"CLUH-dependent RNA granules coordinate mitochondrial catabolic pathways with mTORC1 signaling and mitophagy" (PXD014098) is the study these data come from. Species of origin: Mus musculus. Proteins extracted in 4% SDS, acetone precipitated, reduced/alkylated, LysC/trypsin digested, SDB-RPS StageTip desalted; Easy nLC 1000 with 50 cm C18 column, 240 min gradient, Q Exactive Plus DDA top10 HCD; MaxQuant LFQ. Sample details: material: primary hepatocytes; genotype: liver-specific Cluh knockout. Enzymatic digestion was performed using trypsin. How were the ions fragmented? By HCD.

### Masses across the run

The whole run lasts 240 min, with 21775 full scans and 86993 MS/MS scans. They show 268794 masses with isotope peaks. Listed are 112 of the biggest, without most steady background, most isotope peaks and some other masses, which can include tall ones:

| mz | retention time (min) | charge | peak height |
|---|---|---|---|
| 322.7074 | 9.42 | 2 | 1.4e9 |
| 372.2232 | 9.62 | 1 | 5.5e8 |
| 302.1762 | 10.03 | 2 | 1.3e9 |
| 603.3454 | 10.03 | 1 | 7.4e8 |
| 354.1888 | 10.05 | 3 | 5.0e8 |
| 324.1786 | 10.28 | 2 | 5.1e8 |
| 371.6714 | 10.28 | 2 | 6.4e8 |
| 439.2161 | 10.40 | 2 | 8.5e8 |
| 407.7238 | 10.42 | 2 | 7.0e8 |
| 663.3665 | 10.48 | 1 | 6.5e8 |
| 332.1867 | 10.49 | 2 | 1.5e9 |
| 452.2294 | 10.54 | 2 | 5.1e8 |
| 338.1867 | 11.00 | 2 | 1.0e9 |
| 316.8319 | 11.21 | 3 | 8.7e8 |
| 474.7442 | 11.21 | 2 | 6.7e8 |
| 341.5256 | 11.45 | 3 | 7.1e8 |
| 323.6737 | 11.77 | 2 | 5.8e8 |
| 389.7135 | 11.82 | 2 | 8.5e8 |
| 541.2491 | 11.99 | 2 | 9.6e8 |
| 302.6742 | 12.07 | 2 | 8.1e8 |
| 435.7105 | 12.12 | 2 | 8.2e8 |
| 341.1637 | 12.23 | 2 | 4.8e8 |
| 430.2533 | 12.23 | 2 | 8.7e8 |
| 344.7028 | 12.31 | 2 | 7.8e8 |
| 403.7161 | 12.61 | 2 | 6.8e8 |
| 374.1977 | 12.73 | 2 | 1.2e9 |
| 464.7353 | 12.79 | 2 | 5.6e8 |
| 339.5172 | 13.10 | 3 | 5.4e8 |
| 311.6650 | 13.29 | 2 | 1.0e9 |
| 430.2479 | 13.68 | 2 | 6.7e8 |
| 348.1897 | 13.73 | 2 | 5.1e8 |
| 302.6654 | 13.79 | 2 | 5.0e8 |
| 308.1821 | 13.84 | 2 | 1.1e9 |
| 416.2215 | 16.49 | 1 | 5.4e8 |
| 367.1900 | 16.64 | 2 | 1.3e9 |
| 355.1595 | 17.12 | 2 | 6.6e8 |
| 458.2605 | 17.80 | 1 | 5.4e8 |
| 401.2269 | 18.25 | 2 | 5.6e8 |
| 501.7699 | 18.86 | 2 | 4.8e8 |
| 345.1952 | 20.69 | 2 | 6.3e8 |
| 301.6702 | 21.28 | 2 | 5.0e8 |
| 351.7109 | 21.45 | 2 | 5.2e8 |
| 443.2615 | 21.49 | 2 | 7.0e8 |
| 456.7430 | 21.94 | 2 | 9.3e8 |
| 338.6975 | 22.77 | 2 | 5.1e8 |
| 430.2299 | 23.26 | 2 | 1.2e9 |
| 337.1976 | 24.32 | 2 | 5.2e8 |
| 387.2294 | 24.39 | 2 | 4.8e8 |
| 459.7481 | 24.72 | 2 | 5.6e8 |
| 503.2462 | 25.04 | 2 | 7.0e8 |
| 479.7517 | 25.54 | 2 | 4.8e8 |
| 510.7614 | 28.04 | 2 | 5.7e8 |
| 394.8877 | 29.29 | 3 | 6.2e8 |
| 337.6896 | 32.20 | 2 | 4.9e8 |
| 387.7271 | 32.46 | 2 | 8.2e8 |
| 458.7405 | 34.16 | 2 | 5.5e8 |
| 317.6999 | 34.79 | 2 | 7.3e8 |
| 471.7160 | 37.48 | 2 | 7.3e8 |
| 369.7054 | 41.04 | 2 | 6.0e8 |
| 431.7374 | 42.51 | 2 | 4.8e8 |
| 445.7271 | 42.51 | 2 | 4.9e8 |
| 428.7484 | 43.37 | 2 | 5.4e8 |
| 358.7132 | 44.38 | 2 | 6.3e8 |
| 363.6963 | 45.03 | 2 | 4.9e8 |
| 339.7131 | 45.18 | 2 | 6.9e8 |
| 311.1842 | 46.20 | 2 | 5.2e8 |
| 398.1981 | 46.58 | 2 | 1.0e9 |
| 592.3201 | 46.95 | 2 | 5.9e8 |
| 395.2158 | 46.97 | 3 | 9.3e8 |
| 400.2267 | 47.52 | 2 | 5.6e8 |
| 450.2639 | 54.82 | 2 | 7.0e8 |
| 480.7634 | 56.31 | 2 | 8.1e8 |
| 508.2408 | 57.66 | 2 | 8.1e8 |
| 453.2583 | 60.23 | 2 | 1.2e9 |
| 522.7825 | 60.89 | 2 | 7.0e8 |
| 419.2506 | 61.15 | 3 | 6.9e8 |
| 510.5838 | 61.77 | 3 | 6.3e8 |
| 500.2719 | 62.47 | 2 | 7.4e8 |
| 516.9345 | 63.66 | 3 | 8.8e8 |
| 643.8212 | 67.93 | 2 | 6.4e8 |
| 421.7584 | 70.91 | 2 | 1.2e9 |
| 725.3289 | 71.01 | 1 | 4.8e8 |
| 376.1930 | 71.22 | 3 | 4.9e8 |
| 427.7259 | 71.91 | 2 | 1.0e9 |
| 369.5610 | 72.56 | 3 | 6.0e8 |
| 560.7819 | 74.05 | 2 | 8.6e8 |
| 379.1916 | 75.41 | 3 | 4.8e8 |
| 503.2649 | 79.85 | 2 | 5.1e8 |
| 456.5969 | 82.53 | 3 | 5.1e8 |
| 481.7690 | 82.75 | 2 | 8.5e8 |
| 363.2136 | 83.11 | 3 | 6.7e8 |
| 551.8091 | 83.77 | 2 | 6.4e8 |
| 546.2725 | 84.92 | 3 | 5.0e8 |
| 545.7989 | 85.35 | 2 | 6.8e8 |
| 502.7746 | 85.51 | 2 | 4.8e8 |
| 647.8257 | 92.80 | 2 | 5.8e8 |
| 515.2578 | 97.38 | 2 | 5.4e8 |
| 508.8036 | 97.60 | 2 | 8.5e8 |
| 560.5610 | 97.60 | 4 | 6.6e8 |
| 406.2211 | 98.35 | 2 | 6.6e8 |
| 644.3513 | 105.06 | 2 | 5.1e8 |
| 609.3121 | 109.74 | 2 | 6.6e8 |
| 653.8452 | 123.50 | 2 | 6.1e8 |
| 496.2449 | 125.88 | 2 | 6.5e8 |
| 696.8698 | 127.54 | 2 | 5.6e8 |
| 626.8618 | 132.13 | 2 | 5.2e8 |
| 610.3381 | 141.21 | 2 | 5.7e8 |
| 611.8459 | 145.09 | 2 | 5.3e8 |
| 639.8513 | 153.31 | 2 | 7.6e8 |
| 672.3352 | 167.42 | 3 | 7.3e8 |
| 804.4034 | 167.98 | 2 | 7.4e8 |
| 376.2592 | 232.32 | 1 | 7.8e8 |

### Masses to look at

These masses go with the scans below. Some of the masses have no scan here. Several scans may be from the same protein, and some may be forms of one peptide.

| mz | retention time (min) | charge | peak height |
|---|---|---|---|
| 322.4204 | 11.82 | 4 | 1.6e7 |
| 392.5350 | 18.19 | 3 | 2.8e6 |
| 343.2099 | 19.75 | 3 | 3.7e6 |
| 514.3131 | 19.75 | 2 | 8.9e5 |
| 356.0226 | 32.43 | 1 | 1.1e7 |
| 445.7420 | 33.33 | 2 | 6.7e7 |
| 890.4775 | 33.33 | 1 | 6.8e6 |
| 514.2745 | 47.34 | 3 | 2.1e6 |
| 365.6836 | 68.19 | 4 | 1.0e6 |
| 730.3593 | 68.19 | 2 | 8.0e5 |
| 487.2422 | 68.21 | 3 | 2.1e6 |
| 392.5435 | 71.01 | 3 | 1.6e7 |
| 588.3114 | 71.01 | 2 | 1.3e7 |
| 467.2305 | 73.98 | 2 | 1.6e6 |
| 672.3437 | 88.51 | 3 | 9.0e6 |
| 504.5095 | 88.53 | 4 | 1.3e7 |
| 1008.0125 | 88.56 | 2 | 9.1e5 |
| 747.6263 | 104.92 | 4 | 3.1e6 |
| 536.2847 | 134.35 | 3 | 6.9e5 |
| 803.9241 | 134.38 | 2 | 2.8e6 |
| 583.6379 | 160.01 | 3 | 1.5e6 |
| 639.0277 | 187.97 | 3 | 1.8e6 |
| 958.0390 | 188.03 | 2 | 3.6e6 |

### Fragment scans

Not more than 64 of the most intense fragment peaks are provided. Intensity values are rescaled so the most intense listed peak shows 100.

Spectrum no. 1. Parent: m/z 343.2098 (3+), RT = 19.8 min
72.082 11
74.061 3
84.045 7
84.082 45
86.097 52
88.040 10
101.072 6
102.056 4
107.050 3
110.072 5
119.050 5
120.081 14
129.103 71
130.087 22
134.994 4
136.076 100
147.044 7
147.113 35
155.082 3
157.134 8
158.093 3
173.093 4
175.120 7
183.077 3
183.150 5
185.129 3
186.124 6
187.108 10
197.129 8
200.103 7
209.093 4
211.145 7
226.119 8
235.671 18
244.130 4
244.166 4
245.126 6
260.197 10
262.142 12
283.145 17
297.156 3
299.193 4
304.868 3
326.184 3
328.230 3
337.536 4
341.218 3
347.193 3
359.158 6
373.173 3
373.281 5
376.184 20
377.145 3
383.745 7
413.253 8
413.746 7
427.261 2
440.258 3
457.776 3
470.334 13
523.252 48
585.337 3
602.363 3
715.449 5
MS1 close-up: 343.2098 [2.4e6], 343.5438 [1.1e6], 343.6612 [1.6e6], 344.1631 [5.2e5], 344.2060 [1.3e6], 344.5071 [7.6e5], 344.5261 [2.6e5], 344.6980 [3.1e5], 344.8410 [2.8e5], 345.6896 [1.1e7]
Interpretation: DKEGKPLLK
Probability correct: 0.99
Source protein: Elongation factor 2 (Eef2, P58252)
Labelled peaks: 74.061 y1²⁺; 84.045 imm. E-H2O; 84.082 imm. K-NH3; 86.097 imm. L/I; 88.040 a1; 102.056 imm. E; 129.103 y1-H2O; 130.087 y1-NH3; 147.113 y1; 226.119 b2-H2O; 235.671 y4²⁺; 244.130 b2; 260.197 y2; 304.868 y8³⁺; 328.230 y6²⁺; 337.536 parent-NH3³⁺; 373.173 b3; 373.281 y3; 383.745 y7-H2O²⁺; 470.334 y4

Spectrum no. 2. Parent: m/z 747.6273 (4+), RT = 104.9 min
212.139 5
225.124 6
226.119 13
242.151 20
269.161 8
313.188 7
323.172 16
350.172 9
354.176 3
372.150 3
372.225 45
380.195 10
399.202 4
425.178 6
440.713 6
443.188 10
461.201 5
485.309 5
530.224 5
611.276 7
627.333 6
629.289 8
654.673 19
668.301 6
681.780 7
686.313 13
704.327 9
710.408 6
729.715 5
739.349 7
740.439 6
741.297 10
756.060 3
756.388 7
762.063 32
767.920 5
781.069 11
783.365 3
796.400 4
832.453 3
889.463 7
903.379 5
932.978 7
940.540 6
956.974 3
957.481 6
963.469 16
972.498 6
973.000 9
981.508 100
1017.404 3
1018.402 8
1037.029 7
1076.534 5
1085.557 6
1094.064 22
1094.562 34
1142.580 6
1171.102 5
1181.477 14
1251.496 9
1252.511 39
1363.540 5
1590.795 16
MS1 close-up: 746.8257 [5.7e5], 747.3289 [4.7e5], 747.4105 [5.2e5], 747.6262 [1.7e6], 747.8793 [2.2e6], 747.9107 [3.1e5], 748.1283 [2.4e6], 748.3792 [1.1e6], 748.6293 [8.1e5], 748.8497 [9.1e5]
Interpretation: SSGTGASVGPPQPSDQDTLVQRAEHIPAGK
Probability correct: 0.90
Source protein: PDZ and LIM domain protein 5 (Pdlim5, Q8CI51)
Labelled peaks: 226.119 int(PQ); 323.172 int(PPQ); 372.150 b5-H2O; 372.225 y4; 380.195 int(EHI); 443.188 b6-H2O; 461.201 b6; 485.309 y5; 530.224 b7-H2O; 629.289 b8-H2O; 654.673 y18³⁺; 686.313 b9-H2O; 704.327 b9; 710.408 y13²⁺; 729.715 y20³⁺; 762.063 y21³⁺; 767.920 y14²⁺; 781.069 y22³⁺; 783.365 b10-H2O; 889.463 y16²⁺; 932.978 y17²⁺; 972.498 y18-H2O²⁺; 973.000 y18-NH3²⁺; 981.508 y18²⁺; 1037.029 y19-NH3²⁺; 1085.557 y20-NH3²⁺; 1094.064 y20²⁺; 1094.562 y20²⁺ isotope; 1142.580 y21²⁺; 1171.102 y22²⁺

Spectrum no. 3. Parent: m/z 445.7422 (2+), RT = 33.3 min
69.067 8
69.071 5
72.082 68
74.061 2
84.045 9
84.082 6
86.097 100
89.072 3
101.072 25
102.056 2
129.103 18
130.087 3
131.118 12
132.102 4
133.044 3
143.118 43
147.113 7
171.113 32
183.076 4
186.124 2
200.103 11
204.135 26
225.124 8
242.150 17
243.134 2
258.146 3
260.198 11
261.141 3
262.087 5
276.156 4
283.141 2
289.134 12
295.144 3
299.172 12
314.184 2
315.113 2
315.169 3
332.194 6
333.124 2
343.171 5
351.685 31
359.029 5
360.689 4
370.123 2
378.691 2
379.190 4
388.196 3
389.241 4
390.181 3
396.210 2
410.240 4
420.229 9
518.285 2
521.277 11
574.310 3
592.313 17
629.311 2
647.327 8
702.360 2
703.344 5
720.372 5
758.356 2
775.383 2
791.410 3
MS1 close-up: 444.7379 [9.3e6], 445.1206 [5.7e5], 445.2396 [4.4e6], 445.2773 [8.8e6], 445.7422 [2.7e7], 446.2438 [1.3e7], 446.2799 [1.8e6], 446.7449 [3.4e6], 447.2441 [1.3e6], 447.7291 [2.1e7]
Interpretation: VAQATC[+57.0215]KL
Probability correct: 0.99
Source protein: Hydroxymethylglutaryl-CoA lyase, mitochondrial (Hmgcl, P38060)
Labelled peaks: 72.082 imm. V; 74.061 imm. T; 84.045 imm. Q-NH3; 84.082 imm. K-NH3; 86.097 imm. L/I; 101.072 imm. Q; 132.102 y1; 133.044 imm. C(cam); 143.118 a2; 171.113 b2; 200.103 int(AQ); 260.198 y2; 261.141 y4²⁺; 262.087 int(TC[+57.0215]); 289.134 int(C[+57.0215]K); 299.172 b3; 315.113 int(ATC[+57.0215]-H2O); 333.124 int(ATC[+57.0215]); 351.685 y6-H2O²⁺; 360.689 y6²⁺; 390.181 int(TC[+57.0215]K); 396.210 y7²⁺; 420.229 y3; 521.277 y4; 592.313 y5; 702.360 y6-H2O; 703.344 y6-NH3; 720.372 y6; 791.410 y7

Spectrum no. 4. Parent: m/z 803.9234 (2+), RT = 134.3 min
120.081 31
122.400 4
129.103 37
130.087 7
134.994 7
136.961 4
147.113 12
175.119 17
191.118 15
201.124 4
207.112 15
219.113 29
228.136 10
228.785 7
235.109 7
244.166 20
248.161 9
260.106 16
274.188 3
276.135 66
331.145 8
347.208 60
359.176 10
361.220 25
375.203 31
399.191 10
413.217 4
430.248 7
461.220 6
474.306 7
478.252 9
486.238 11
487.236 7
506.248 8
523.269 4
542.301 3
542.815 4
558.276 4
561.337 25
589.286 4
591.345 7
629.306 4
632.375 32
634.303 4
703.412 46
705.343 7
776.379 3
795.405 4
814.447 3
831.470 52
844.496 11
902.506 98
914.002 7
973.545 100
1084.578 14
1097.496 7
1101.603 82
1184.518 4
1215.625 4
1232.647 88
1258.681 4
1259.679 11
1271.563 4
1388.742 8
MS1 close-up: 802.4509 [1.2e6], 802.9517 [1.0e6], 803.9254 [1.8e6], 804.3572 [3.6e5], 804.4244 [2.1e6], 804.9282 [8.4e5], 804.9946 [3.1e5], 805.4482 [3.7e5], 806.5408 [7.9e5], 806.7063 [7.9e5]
Interpretation: FAGVMQAAQAASISVR
Probability correct: 0.99
Source protein: Hydroxymethylglutaryl-CoA lyase, mitochondrial (Hmgcl, P38060)
Labelled peaks: 120.081 imm. F; 175.119 y1; 191.118 a2; 201.124 int(SI); 219.113 b2; 228.136 int(AGV); 260.106 int(MQ); 274.188 y2; 276.135 b3; 331.145 int(MQA); 347.208 a4; 359.176 int(VMQ); 361.220 y3; 375.203 b4; 474.306 y4; 478.252 a5; 506.248 b5; 542.301 y11-H2O²⁺; 561.337 y5; 632.375 y6; 634.303 b6; 703.412 y7; 705.343 b7; 776.379 b8; 795.405 parent-NH3²⁺; 814.447 y8-NH3; 831.470 y8; 902.506 y9; 973.545 y10; 1084.578 y11-NH3; 1101.603 y11; 1215.625 y12-NH3; 1232.647 y12; 1388.742 y14

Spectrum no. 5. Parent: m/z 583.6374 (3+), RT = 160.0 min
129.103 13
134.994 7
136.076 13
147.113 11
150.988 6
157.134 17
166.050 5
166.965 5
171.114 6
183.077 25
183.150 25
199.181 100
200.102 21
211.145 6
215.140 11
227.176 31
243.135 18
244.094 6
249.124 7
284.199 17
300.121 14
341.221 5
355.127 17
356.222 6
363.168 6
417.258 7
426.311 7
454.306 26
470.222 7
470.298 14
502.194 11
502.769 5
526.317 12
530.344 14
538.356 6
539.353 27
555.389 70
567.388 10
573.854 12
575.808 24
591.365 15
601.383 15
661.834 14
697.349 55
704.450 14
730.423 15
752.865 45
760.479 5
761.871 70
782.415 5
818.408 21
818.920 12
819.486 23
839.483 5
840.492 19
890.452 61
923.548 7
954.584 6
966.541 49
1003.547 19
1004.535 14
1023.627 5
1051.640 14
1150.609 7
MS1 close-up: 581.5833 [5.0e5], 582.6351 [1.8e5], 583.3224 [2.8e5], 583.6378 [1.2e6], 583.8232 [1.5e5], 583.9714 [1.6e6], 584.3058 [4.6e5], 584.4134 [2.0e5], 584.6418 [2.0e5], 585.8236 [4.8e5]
Interpretation: LLEAGDFIC[+57.0215]Q[+0.9840]ALNRK
Probability correct: 0.99
Source protein: Hydroxymethylglutaryl-CoA lyase, mitochondrial (Hmgcl, P38060)
Labelled peaks: 129.103 y1-H2O; 147.113 y1; 199.181 a2; 215.140 int(LE-CO); 227.176 b2; 243.135 int(LE); 244.094 int(AGD); 356.222 b3; 417.258 y3; 530.344 y4; 575.808 y9²⁺; 601.383 y5; 661.834 y11²⁺; 697.349 y12²⁺; 730.423 y6; 752.865 y13-H2O²⁺; 761.871 y13²⁺; 818.408 y14²⁺; 890.452 y7; 1003.547 y8; 1150.609 y9

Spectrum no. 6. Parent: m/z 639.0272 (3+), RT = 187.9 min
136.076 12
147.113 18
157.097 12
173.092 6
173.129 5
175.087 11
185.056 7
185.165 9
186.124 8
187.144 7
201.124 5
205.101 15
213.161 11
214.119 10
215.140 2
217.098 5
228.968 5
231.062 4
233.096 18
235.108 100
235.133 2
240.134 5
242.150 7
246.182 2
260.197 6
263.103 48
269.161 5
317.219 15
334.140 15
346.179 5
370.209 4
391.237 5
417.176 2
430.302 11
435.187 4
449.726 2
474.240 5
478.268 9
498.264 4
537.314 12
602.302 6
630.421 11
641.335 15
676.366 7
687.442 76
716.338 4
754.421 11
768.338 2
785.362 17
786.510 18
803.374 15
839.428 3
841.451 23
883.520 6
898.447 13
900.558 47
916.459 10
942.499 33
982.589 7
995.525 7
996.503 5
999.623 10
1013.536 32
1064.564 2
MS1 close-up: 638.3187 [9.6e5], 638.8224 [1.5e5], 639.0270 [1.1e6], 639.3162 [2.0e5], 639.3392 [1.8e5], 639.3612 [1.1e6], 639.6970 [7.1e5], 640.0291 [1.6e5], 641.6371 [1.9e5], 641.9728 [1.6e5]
Interpretation: TMIQQGGSIVNVGSIIGLK
Probability correct: 0.99
Source protein: 3-oxoacyl-[acyl-carrier-protein] reductase (Cbr4, Q91VT4)
Labelled peaks: 147.113 y1; 157.097 int(VG); 173.129 int(SI-CO); 185.165 int(IV-CO); 186.124 int(VN-CO); 201.124 int(SI); 205.101 a2; 213.161 int(IV); 214.119 int(VN); 233.096 b2; 242.150 int(IQ); 260.197 y2; 317.219 y3; 346.179 b3; 370.209 int(IQQ); 430.302 y4; 474.240 b4; 602.302 b5; 630.421 y6; 687.442 y7; 716.338 b7; 785.362 b8-H2O; 786.510 y8; 803.374 b8; 883.520 y9-NH3; 898.447 b9-H2O; 900.558 y9; 916.459 b9; 982.589 y10-NH3; 999.623 y10

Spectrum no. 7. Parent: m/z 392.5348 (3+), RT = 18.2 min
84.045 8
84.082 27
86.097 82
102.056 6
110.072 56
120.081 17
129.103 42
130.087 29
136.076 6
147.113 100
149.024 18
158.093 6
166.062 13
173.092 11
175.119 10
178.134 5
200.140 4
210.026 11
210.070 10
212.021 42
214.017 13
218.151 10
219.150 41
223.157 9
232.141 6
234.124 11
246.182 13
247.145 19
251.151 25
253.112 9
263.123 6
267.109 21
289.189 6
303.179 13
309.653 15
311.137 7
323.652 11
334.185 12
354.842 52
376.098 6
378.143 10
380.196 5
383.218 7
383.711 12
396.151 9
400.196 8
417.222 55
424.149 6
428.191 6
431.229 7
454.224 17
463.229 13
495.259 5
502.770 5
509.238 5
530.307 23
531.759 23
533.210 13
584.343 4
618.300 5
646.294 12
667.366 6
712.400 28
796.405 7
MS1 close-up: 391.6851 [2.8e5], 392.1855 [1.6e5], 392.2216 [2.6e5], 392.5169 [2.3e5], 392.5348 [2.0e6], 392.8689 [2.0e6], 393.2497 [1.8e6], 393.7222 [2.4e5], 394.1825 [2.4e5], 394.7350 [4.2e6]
Interpretation: LHEEHINAGR
Probability correct: 0.99
Source protein: Syntaxin-17 (Stx17, Q9D0I4)
Labelled peaks: 84.045 imm. E-H2O; 86.097 imm. L/I; 102.056 imm. E; 110.072 imm. H; 158.093 y1-NH3; 175.119 y1; 223.157 a2; 232.141 y2; 251.151 b2; 303.179 y3; 323.652 b5²⁺; 334.185 y6²⁺; 354.842 y9³⁺; 378.143 int(HEE-H2O); 380.196 b3; 396.151 int(HEE); 400.196 y4-NH3; 417.222 y4; 454.224 y8-H2O²⁺; 463.229 y8²⁺; 509.238 b4; 530.307 y5; 531.759 y9²⁺; 533.210 int(HEEH); 618.300 a5; 646.294 b5; 667.366 y6; 796.405 y7

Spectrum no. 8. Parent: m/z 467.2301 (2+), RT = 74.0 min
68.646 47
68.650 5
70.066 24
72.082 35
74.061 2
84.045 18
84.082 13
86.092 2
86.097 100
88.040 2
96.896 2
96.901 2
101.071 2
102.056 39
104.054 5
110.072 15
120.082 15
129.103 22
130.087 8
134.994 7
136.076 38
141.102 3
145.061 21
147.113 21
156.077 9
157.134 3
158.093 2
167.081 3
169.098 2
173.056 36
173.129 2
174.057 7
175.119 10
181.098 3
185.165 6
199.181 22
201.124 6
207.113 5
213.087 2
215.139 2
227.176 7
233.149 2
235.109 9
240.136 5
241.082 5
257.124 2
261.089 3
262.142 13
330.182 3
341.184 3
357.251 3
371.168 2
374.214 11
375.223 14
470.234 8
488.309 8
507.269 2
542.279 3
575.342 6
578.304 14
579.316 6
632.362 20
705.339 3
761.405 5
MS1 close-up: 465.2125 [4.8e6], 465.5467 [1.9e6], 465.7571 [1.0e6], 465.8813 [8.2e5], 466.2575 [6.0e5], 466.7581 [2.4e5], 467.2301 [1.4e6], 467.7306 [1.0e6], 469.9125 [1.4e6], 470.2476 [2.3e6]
Interpretation: GDEKELDK
Probability correct: 0.70
Source protein: UPF3 regulator of nonsense transcripts homolog B (yeast) (Upf3b, Q3ULL6), if the peptide is right
Labelled peaks: 84.045 imm. E-H2O; 84.082 imm. K-NH3; 86.097 imm. L/I; 88.040 imm. D; 102.056 imm. E; 129.103 y1-H2O; 130.087 y1-NH3; 145.061 a2; 147.113 y1; 173.056 b2; 262.142 y2; 375.223 y3; 632.362 y5; 761.405 y6

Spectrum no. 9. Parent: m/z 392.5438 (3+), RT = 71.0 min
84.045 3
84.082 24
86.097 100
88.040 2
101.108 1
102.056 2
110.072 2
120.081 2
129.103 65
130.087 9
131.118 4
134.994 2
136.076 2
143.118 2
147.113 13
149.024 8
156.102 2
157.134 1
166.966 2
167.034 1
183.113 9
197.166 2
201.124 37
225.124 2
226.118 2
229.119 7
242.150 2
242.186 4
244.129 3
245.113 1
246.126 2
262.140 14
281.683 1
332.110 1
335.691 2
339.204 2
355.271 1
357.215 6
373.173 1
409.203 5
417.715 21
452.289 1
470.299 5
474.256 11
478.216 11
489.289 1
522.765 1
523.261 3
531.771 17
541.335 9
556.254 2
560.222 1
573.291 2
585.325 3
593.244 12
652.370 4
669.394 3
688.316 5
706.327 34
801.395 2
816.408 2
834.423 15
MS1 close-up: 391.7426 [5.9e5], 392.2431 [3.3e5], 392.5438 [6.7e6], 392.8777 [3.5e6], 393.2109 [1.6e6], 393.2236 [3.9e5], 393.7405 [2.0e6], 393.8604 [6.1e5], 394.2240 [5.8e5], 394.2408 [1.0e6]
Interpretation: LDIKLDSEDK
Probability correct: 0.99
Source protein: Elongation factor 2 (Eef2, P58252)
Labelled peaks: 84.045 imm. E-H2O; 84.082 imm. K-NH3; 86.097 imm. L/I; 88.040 imm. D; 101.108 imm. K; 102.056 imm. E; 129.103 y1-H2O; 130.087 y1-NH3; 147.113 y1; 201.124 a2; 229.119 b2; 242.186 int(IK); 244.129 y2-H2O; 245.113 y2-NH3; 262.140 y2; 332.110 int(DSE); 355.271 int(IKL); 357.215 int(DIK); 373.173 y3-H2O; 409.203 y7-NH3²⁺; 417.715 y7²⁺; 452.289 b4-H2O; 470.299 b4; 474.256 y8²⁺; 478.216 y4; 522.765 y9-H2O²⁺; 523.261 y9-NH3²⁺; 531.771 y9²⁺; 593.244 y5; 688.316 y6-H2O; 706.327 y6; 816.408 y7-H2O; 834.423 y7

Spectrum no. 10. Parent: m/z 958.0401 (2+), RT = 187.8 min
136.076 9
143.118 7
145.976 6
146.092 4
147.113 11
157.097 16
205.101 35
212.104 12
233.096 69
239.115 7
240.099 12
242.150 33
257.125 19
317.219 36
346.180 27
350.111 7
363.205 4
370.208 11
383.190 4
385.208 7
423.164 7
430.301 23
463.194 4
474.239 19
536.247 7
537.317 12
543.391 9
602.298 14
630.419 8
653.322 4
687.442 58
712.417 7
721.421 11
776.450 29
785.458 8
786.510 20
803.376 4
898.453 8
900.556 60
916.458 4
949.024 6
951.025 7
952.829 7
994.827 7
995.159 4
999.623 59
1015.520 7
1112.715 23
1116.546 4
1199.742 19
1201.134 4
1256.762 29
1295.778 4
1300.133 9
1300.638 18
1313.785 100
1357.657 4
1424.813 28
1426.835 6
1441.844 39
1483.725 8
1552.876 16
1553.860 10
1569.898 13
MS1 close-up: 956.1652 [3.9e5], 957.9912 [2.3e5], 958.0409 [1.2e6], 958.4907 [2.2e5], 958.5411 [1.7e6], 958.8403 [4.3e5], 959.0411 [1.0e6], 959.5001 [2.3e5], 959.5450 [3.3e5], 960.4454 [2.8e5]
Same neutral mass as scan 6, in a different charge state and at about the same time. Shared peaks include scan 6's y1, y3, y4, y6, y7, y8, y9 and y10.
Interpretation: TMIQQGGSIVNVGSIIGLK
Probability correct: 0.99
Source protein: 3-oxoacyl-[acyl-carrier-protein] reductase (Cbr4, Q91VT4)
Labelled peaks: 147.113 y1; 157.097 int(VG); 205.101 a2; 233.096 b2; 242.150 int(IQ); 257.125 int(QQ); 317.219 y3; 346.180 b3; 370.208 int(IQQ); 430.301 y4; 474.239 b4; 543.391 y5; 602.298 b5; 630.419 y6; 687.442 y7; 712.417 y15-H2O²⁺; 721.421 y15²⁺; 776.450 y16-H2O²⁺; 785.458 y16²⁺; 786.510 y8; 803.376 b8; 898.453 b9-H2O; 900.556 y9; 916.458 b9; 999.623 y10; 1015.520 b10; 1112.715 y11; 1199.742 y12; 1256.762 y13; 1295.778 y14-H2O; 1313.785 y14; 1424.813 y15-NH3; 1441.844 y15; 1552.876 y16-NH3; 1569.898 y16

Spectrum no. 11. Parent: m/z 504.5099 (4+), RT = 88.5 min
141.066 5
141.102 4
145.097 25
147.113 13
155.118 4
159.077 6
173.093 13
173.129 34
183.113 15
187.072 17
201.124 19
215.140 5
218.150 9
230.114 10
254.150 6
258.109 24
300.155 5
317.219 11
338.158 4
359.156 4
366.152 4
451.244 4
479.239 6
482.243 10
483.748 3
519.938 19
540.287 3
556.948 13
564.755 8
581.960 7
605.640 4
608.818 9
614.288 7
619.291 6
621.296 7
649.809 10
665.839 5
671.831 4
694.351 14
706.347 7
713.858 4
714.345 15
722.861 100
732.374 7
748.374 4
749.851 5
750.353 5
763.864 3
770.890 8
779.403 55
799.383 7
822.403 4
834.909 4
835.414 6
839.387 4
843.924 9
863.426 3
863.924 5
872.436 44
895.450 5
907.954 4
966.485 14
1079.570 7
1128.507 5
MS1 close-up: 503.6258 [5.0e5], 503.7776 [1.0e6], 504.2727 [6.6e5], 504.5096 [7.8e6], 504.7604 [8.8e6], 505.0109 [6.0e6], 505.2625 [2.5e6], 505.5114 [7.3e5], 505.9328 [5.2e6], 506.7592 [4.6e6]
Interpretation: VTAGELGGNHLAFRC[+57.0215]DVAK
Probability correct: 0.99
Source protein: 3-oxoacyl-[acyl-carrier-protein] reductase (Cbr4, Q91VT4)
Labelled peaks: 145.097 int(TA-CO); 147.113 y1; 159.077 int(GE-CO); 173.093 int(TA); 173.129 a2; 183.113 b2-H2O; 187.072 int(GE); 201.124 b2; 218.150 y2; 230.114 int(TAG); 254.150 b3-H2O; 258.109 int(AGE); 300.155 int(GEL); 317.219 y3; 359.156 int(TAGE); 366.152 int(GGNH); 482.243 y13³⁺; 483.748 y8²⁺; 519.938 y14³⁺; 540.287 y9²⁺; 581.960 y16³⁺; 605.640 y17³⁺; 608.818 y10²⁺; 665.839 y11²⁺; 694.351 y12²⁺; 713.858 y13-H2O²⁺; 714.345 y13-NH3²⁺; 722.861 y13²⁺; 748.374 y6; 770.890 y14-NH3²⁺; 779.403 y14²⁺; 835.414 y15-NH3²⁺; 843.924 y15²⁺; 863.426 y16-H2O²⁺; 863.924 y16-NH3²⁺; 872.436 y16²⁺; 895.450 y7; 907.954 y17²⁺; 966.485 y8; 1079.570 y9

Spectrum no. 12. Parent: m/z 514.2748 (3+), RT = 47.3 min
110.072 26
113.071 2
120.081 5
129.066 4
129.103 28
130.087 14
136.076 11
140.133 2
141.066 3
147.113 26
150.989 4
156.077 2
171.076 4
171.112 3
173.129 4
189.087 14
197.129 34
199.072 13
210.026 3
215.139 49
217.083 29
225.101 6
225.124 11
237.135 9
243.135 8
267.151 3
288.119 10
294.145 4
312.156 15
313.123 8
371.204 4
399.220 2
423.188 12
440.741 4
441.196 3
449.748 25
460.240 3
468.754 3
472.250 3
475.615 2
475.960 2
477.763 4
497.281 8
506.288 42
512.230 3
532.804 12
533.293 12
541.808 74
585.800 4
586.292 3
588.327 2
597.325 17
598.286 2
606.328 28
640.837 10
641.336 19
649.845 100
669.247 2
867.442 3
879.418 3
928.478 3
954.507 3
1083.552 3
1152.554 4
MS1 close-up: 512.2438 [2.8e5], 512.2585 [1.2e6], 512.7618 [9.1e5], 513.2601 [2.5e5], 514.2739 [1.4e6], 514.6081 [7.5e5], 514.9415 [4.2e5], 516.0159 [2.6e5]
Interpretation: ELSEALTRNGVSHK
Probability correct: 0.99
Source protein: Glycine--tRNA ligase (Gars1, Q9CZD3)
Labelled peaks: 110.072 imm. H; 129.103 y1-H2O; 130.087 y1-NH3; 147.113 y1; 189.087 int(SE-CO); 199.072 int(SE-H2O); 215.139 a2; 217.083 int(SE); 225.124 b2-H2O; 243.135 b2; 288.119 int(SEA); 312.156 b3-H2O; 371.204 y3; 399.220 y7²⁺; 440.741 y8-H2O²⁺; 441.196 b4-H2O; 449.748 y8²⁺; 497.281 y9-H2O²⁺; 506.288 y9²⁺; 512.230 b5-H2O; 532.804 y10-H2O²⁺; 533.293 y10-NH3²⁺; 541.808 y10²⁺; 597.325 y11-H2O²⁺; 606.328 y11²⁺; 640.837 y12-H2O²⁺; 641.336 y6; 649.845 y12²⁺

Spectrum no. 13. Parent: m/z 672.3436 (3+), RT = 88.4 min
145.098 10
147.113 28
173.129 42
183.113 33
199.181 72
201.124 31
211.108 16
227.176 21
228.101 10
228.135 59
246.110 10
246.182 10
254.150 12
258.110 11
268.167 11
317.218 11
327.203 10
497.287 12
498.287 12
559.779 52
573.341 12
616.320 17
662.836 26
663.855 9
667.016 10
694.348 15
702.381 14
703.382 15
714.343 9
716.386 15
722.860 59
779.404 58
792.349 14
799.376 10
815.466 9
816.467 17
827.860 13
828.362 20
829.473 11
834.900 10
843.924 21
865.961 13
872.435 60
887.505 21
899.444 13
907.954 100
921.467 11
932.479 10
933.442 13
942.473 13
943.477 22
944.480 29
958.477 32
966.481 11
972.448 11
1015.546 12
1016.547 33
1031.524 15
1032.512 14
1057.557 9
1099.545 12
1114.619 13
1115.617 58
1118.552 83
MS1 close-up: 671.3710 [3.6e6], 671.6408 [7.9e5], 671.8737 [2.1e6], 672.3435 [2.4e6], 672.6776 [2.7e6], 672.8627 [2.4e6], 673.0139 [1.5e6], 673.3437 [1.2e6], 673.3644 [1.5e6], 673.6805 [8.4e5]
The same neutral mass as scan 11, at another charge and at about the same time. The peaks in common include scan 11's y3, y8, y12²⁺, y13²⁺, y14²⁺, y15²⁺, y16²⁺ and y17²⁺.
Interpretation: VTAGELGGNHLAFRC[+57.0215]DVAK
Probability correct: 0.99
Source protein: 3-oxoacyl-[acyl-carrier-protein] reductase (Cbr4, Q91VT4)
Labelled peaks: 147.113 y1; 173.129 a2; 183.113 b2-H2O; 201.124 b2; 228.135 int(LGG); 254.150 b3-H2O; 258.110 int(AGE); 317.218 y3; 694.348 y12²⁺; 714.343 y13-NH3²⁺; 722.860 y13²⁺; 779.404 y14²⁺; 843.924 y15²⁺; 872.435 y16²⁺; 899.444 b17²⁺; 907.954 y17²⁺; 958.477 y18²⁺; 966.481 y8; 1031.524 b11-H2O; 1032.512 b11-NH3

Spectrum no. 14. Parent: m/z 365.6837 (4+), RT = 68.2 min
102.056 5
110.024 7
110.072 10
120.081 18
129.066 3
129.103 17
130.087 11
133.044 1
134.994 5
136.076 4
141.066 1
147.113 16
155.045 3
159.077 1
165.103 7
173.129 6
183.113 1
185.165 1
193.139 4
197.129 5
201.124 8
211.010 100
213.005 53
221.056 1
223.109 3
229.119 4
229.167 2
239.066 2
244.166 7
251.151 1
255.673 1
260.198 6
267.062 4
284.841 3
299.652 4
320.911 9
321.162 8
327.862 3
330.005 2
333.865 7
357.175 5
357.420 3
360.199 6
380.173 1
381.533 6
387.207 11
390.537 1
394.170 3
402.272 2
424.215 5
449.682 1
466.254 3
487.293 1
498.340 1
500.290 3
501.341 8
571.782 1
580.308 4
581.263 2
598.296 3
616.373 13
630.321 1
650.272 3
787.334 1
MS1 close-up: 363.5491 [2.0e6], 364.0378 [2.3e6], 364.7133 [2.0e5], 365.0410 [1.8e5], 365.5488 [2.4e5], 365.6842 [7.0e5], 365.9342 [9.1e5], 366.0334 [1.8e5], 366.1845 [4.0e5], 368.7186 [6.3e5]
Interpretation: NGEC[+57.0215]FRADHLLK
Probability correct: 0.99
Source protein: Glycine--tRNA ligase (Gars1, Q9CZD3)
Labelled peaks: 102.056 imm. E; 110.072 imm. H; 120.081 imm. F; 129.103 y1-H2O; 130.087 y1-NH3; 133.044 imm. C(cam); 147.113 y1; 155.045 b2-NH3; 255.673 y4²⁺; 260.198 y2; 284.841 y7³⁺; 333.865 y8³⁺; 387.207 y9³⁺; 500.290 y8²⁺; 580.308 y9²⁺

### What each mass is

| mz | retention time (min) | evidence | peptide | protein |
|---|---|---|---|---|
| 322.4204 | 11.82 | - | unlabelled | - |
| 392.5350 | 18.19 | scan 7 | LHEEHINAGR | Stx17 |
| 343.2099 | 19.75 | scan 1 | DKEGKPLLK | Eef2 |
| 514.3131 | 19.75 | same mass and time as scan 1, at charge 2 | DKEGKPLLK | Eef2 |
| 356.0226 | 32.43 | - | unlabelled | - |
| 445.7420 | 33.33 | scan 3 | VAQATC[+57.0215]KL | Hmgcl |
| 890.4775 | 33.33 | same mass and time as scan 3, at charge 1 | VAQATC[+57.0215]KL | Hmgcl |
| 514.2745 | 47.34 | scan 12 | ELSEALTRNGVSHK | Gars1 |
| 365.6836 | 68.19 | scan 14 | NGEC[+57.0215]FRADHLLK | Gars1 |
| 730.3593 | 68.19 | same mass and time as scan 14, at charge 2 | NGEC[+57.0215]FRADHLLK | Gars1 |
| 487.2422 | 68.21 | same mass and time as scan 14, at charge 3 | NGEC[+57.0215]FRADHLLK | Gars1 |
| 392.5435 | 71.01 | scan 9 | LDIKLDSEDK | Eef2 |
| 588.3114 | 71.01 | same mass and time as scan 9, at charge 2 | LDIKLDSEDK | Eef2 |
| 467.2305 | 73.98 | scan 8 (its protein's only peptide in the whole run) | GDEKELDK (uncertain) | Upf3b, if the peptide is right (rests on one peptide) |
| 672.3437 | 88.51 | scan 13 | VTAGELGGNHLAFRC[+57.0215]DVAK | Cbr4 |
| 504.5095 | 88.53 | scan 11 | VTAGELGGNHLAFRC[+57.0215]DVAK | Cbr4 |
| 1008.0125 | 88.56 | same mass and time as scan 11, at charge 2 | VTAGELGGNHLAFRC[+57.0215]DVAK | Cbr4 |
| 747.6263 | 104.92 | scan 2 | SSGTGASVGPPQPSDQDTLVQRAEHIPAGK | Pdlim5 |
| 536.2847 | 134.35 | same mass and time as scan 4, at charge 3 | FAGVMQAAQAASISVR | Hmgcl |
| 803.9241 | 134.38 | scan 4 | FAGVMQAAQAASISVR | Hmgcl |
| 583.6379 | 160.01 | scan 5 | LLEAGDFIC[+57.0215]Q[+0.9840]ALNRK | Hmgcl |
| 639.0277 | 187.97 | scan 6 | TMIQQGGSIVNVGSIIGLK | Cbr4 |
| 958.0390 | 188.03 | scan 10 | TMIQQGGSIVNVGSIIGLK | Cbr4 |

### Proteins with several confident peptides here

- Scans 1 and 9: 2 peptides of Elongation factor 2 (Eef2, P58252). These scans cover residues 319-337 of its 858 residues.
- Scans 3, 4 and 5: 3 peptides of Hydroxymethylglutaryl-CoA lyase, mitochondrial (Hmgcl, P38060). These scans cover residues 150-165, 299-313 and 318-325 of its 325 residues.
- Scans 6, 10, 11 and 13: 2 peptides of 3-oxoacyl-[acyl-carrier-protein] reductase (Cbr4, Q91VT4). These scans cover residues 41-59 and 121-139 of its 236 residues.
- Scans 12 and 14: 2 peptides of Glycine--tRNA ligase (Gars1, Q9CZD3). These scans cover residues 198-209 and 623-636 of its 729 residues.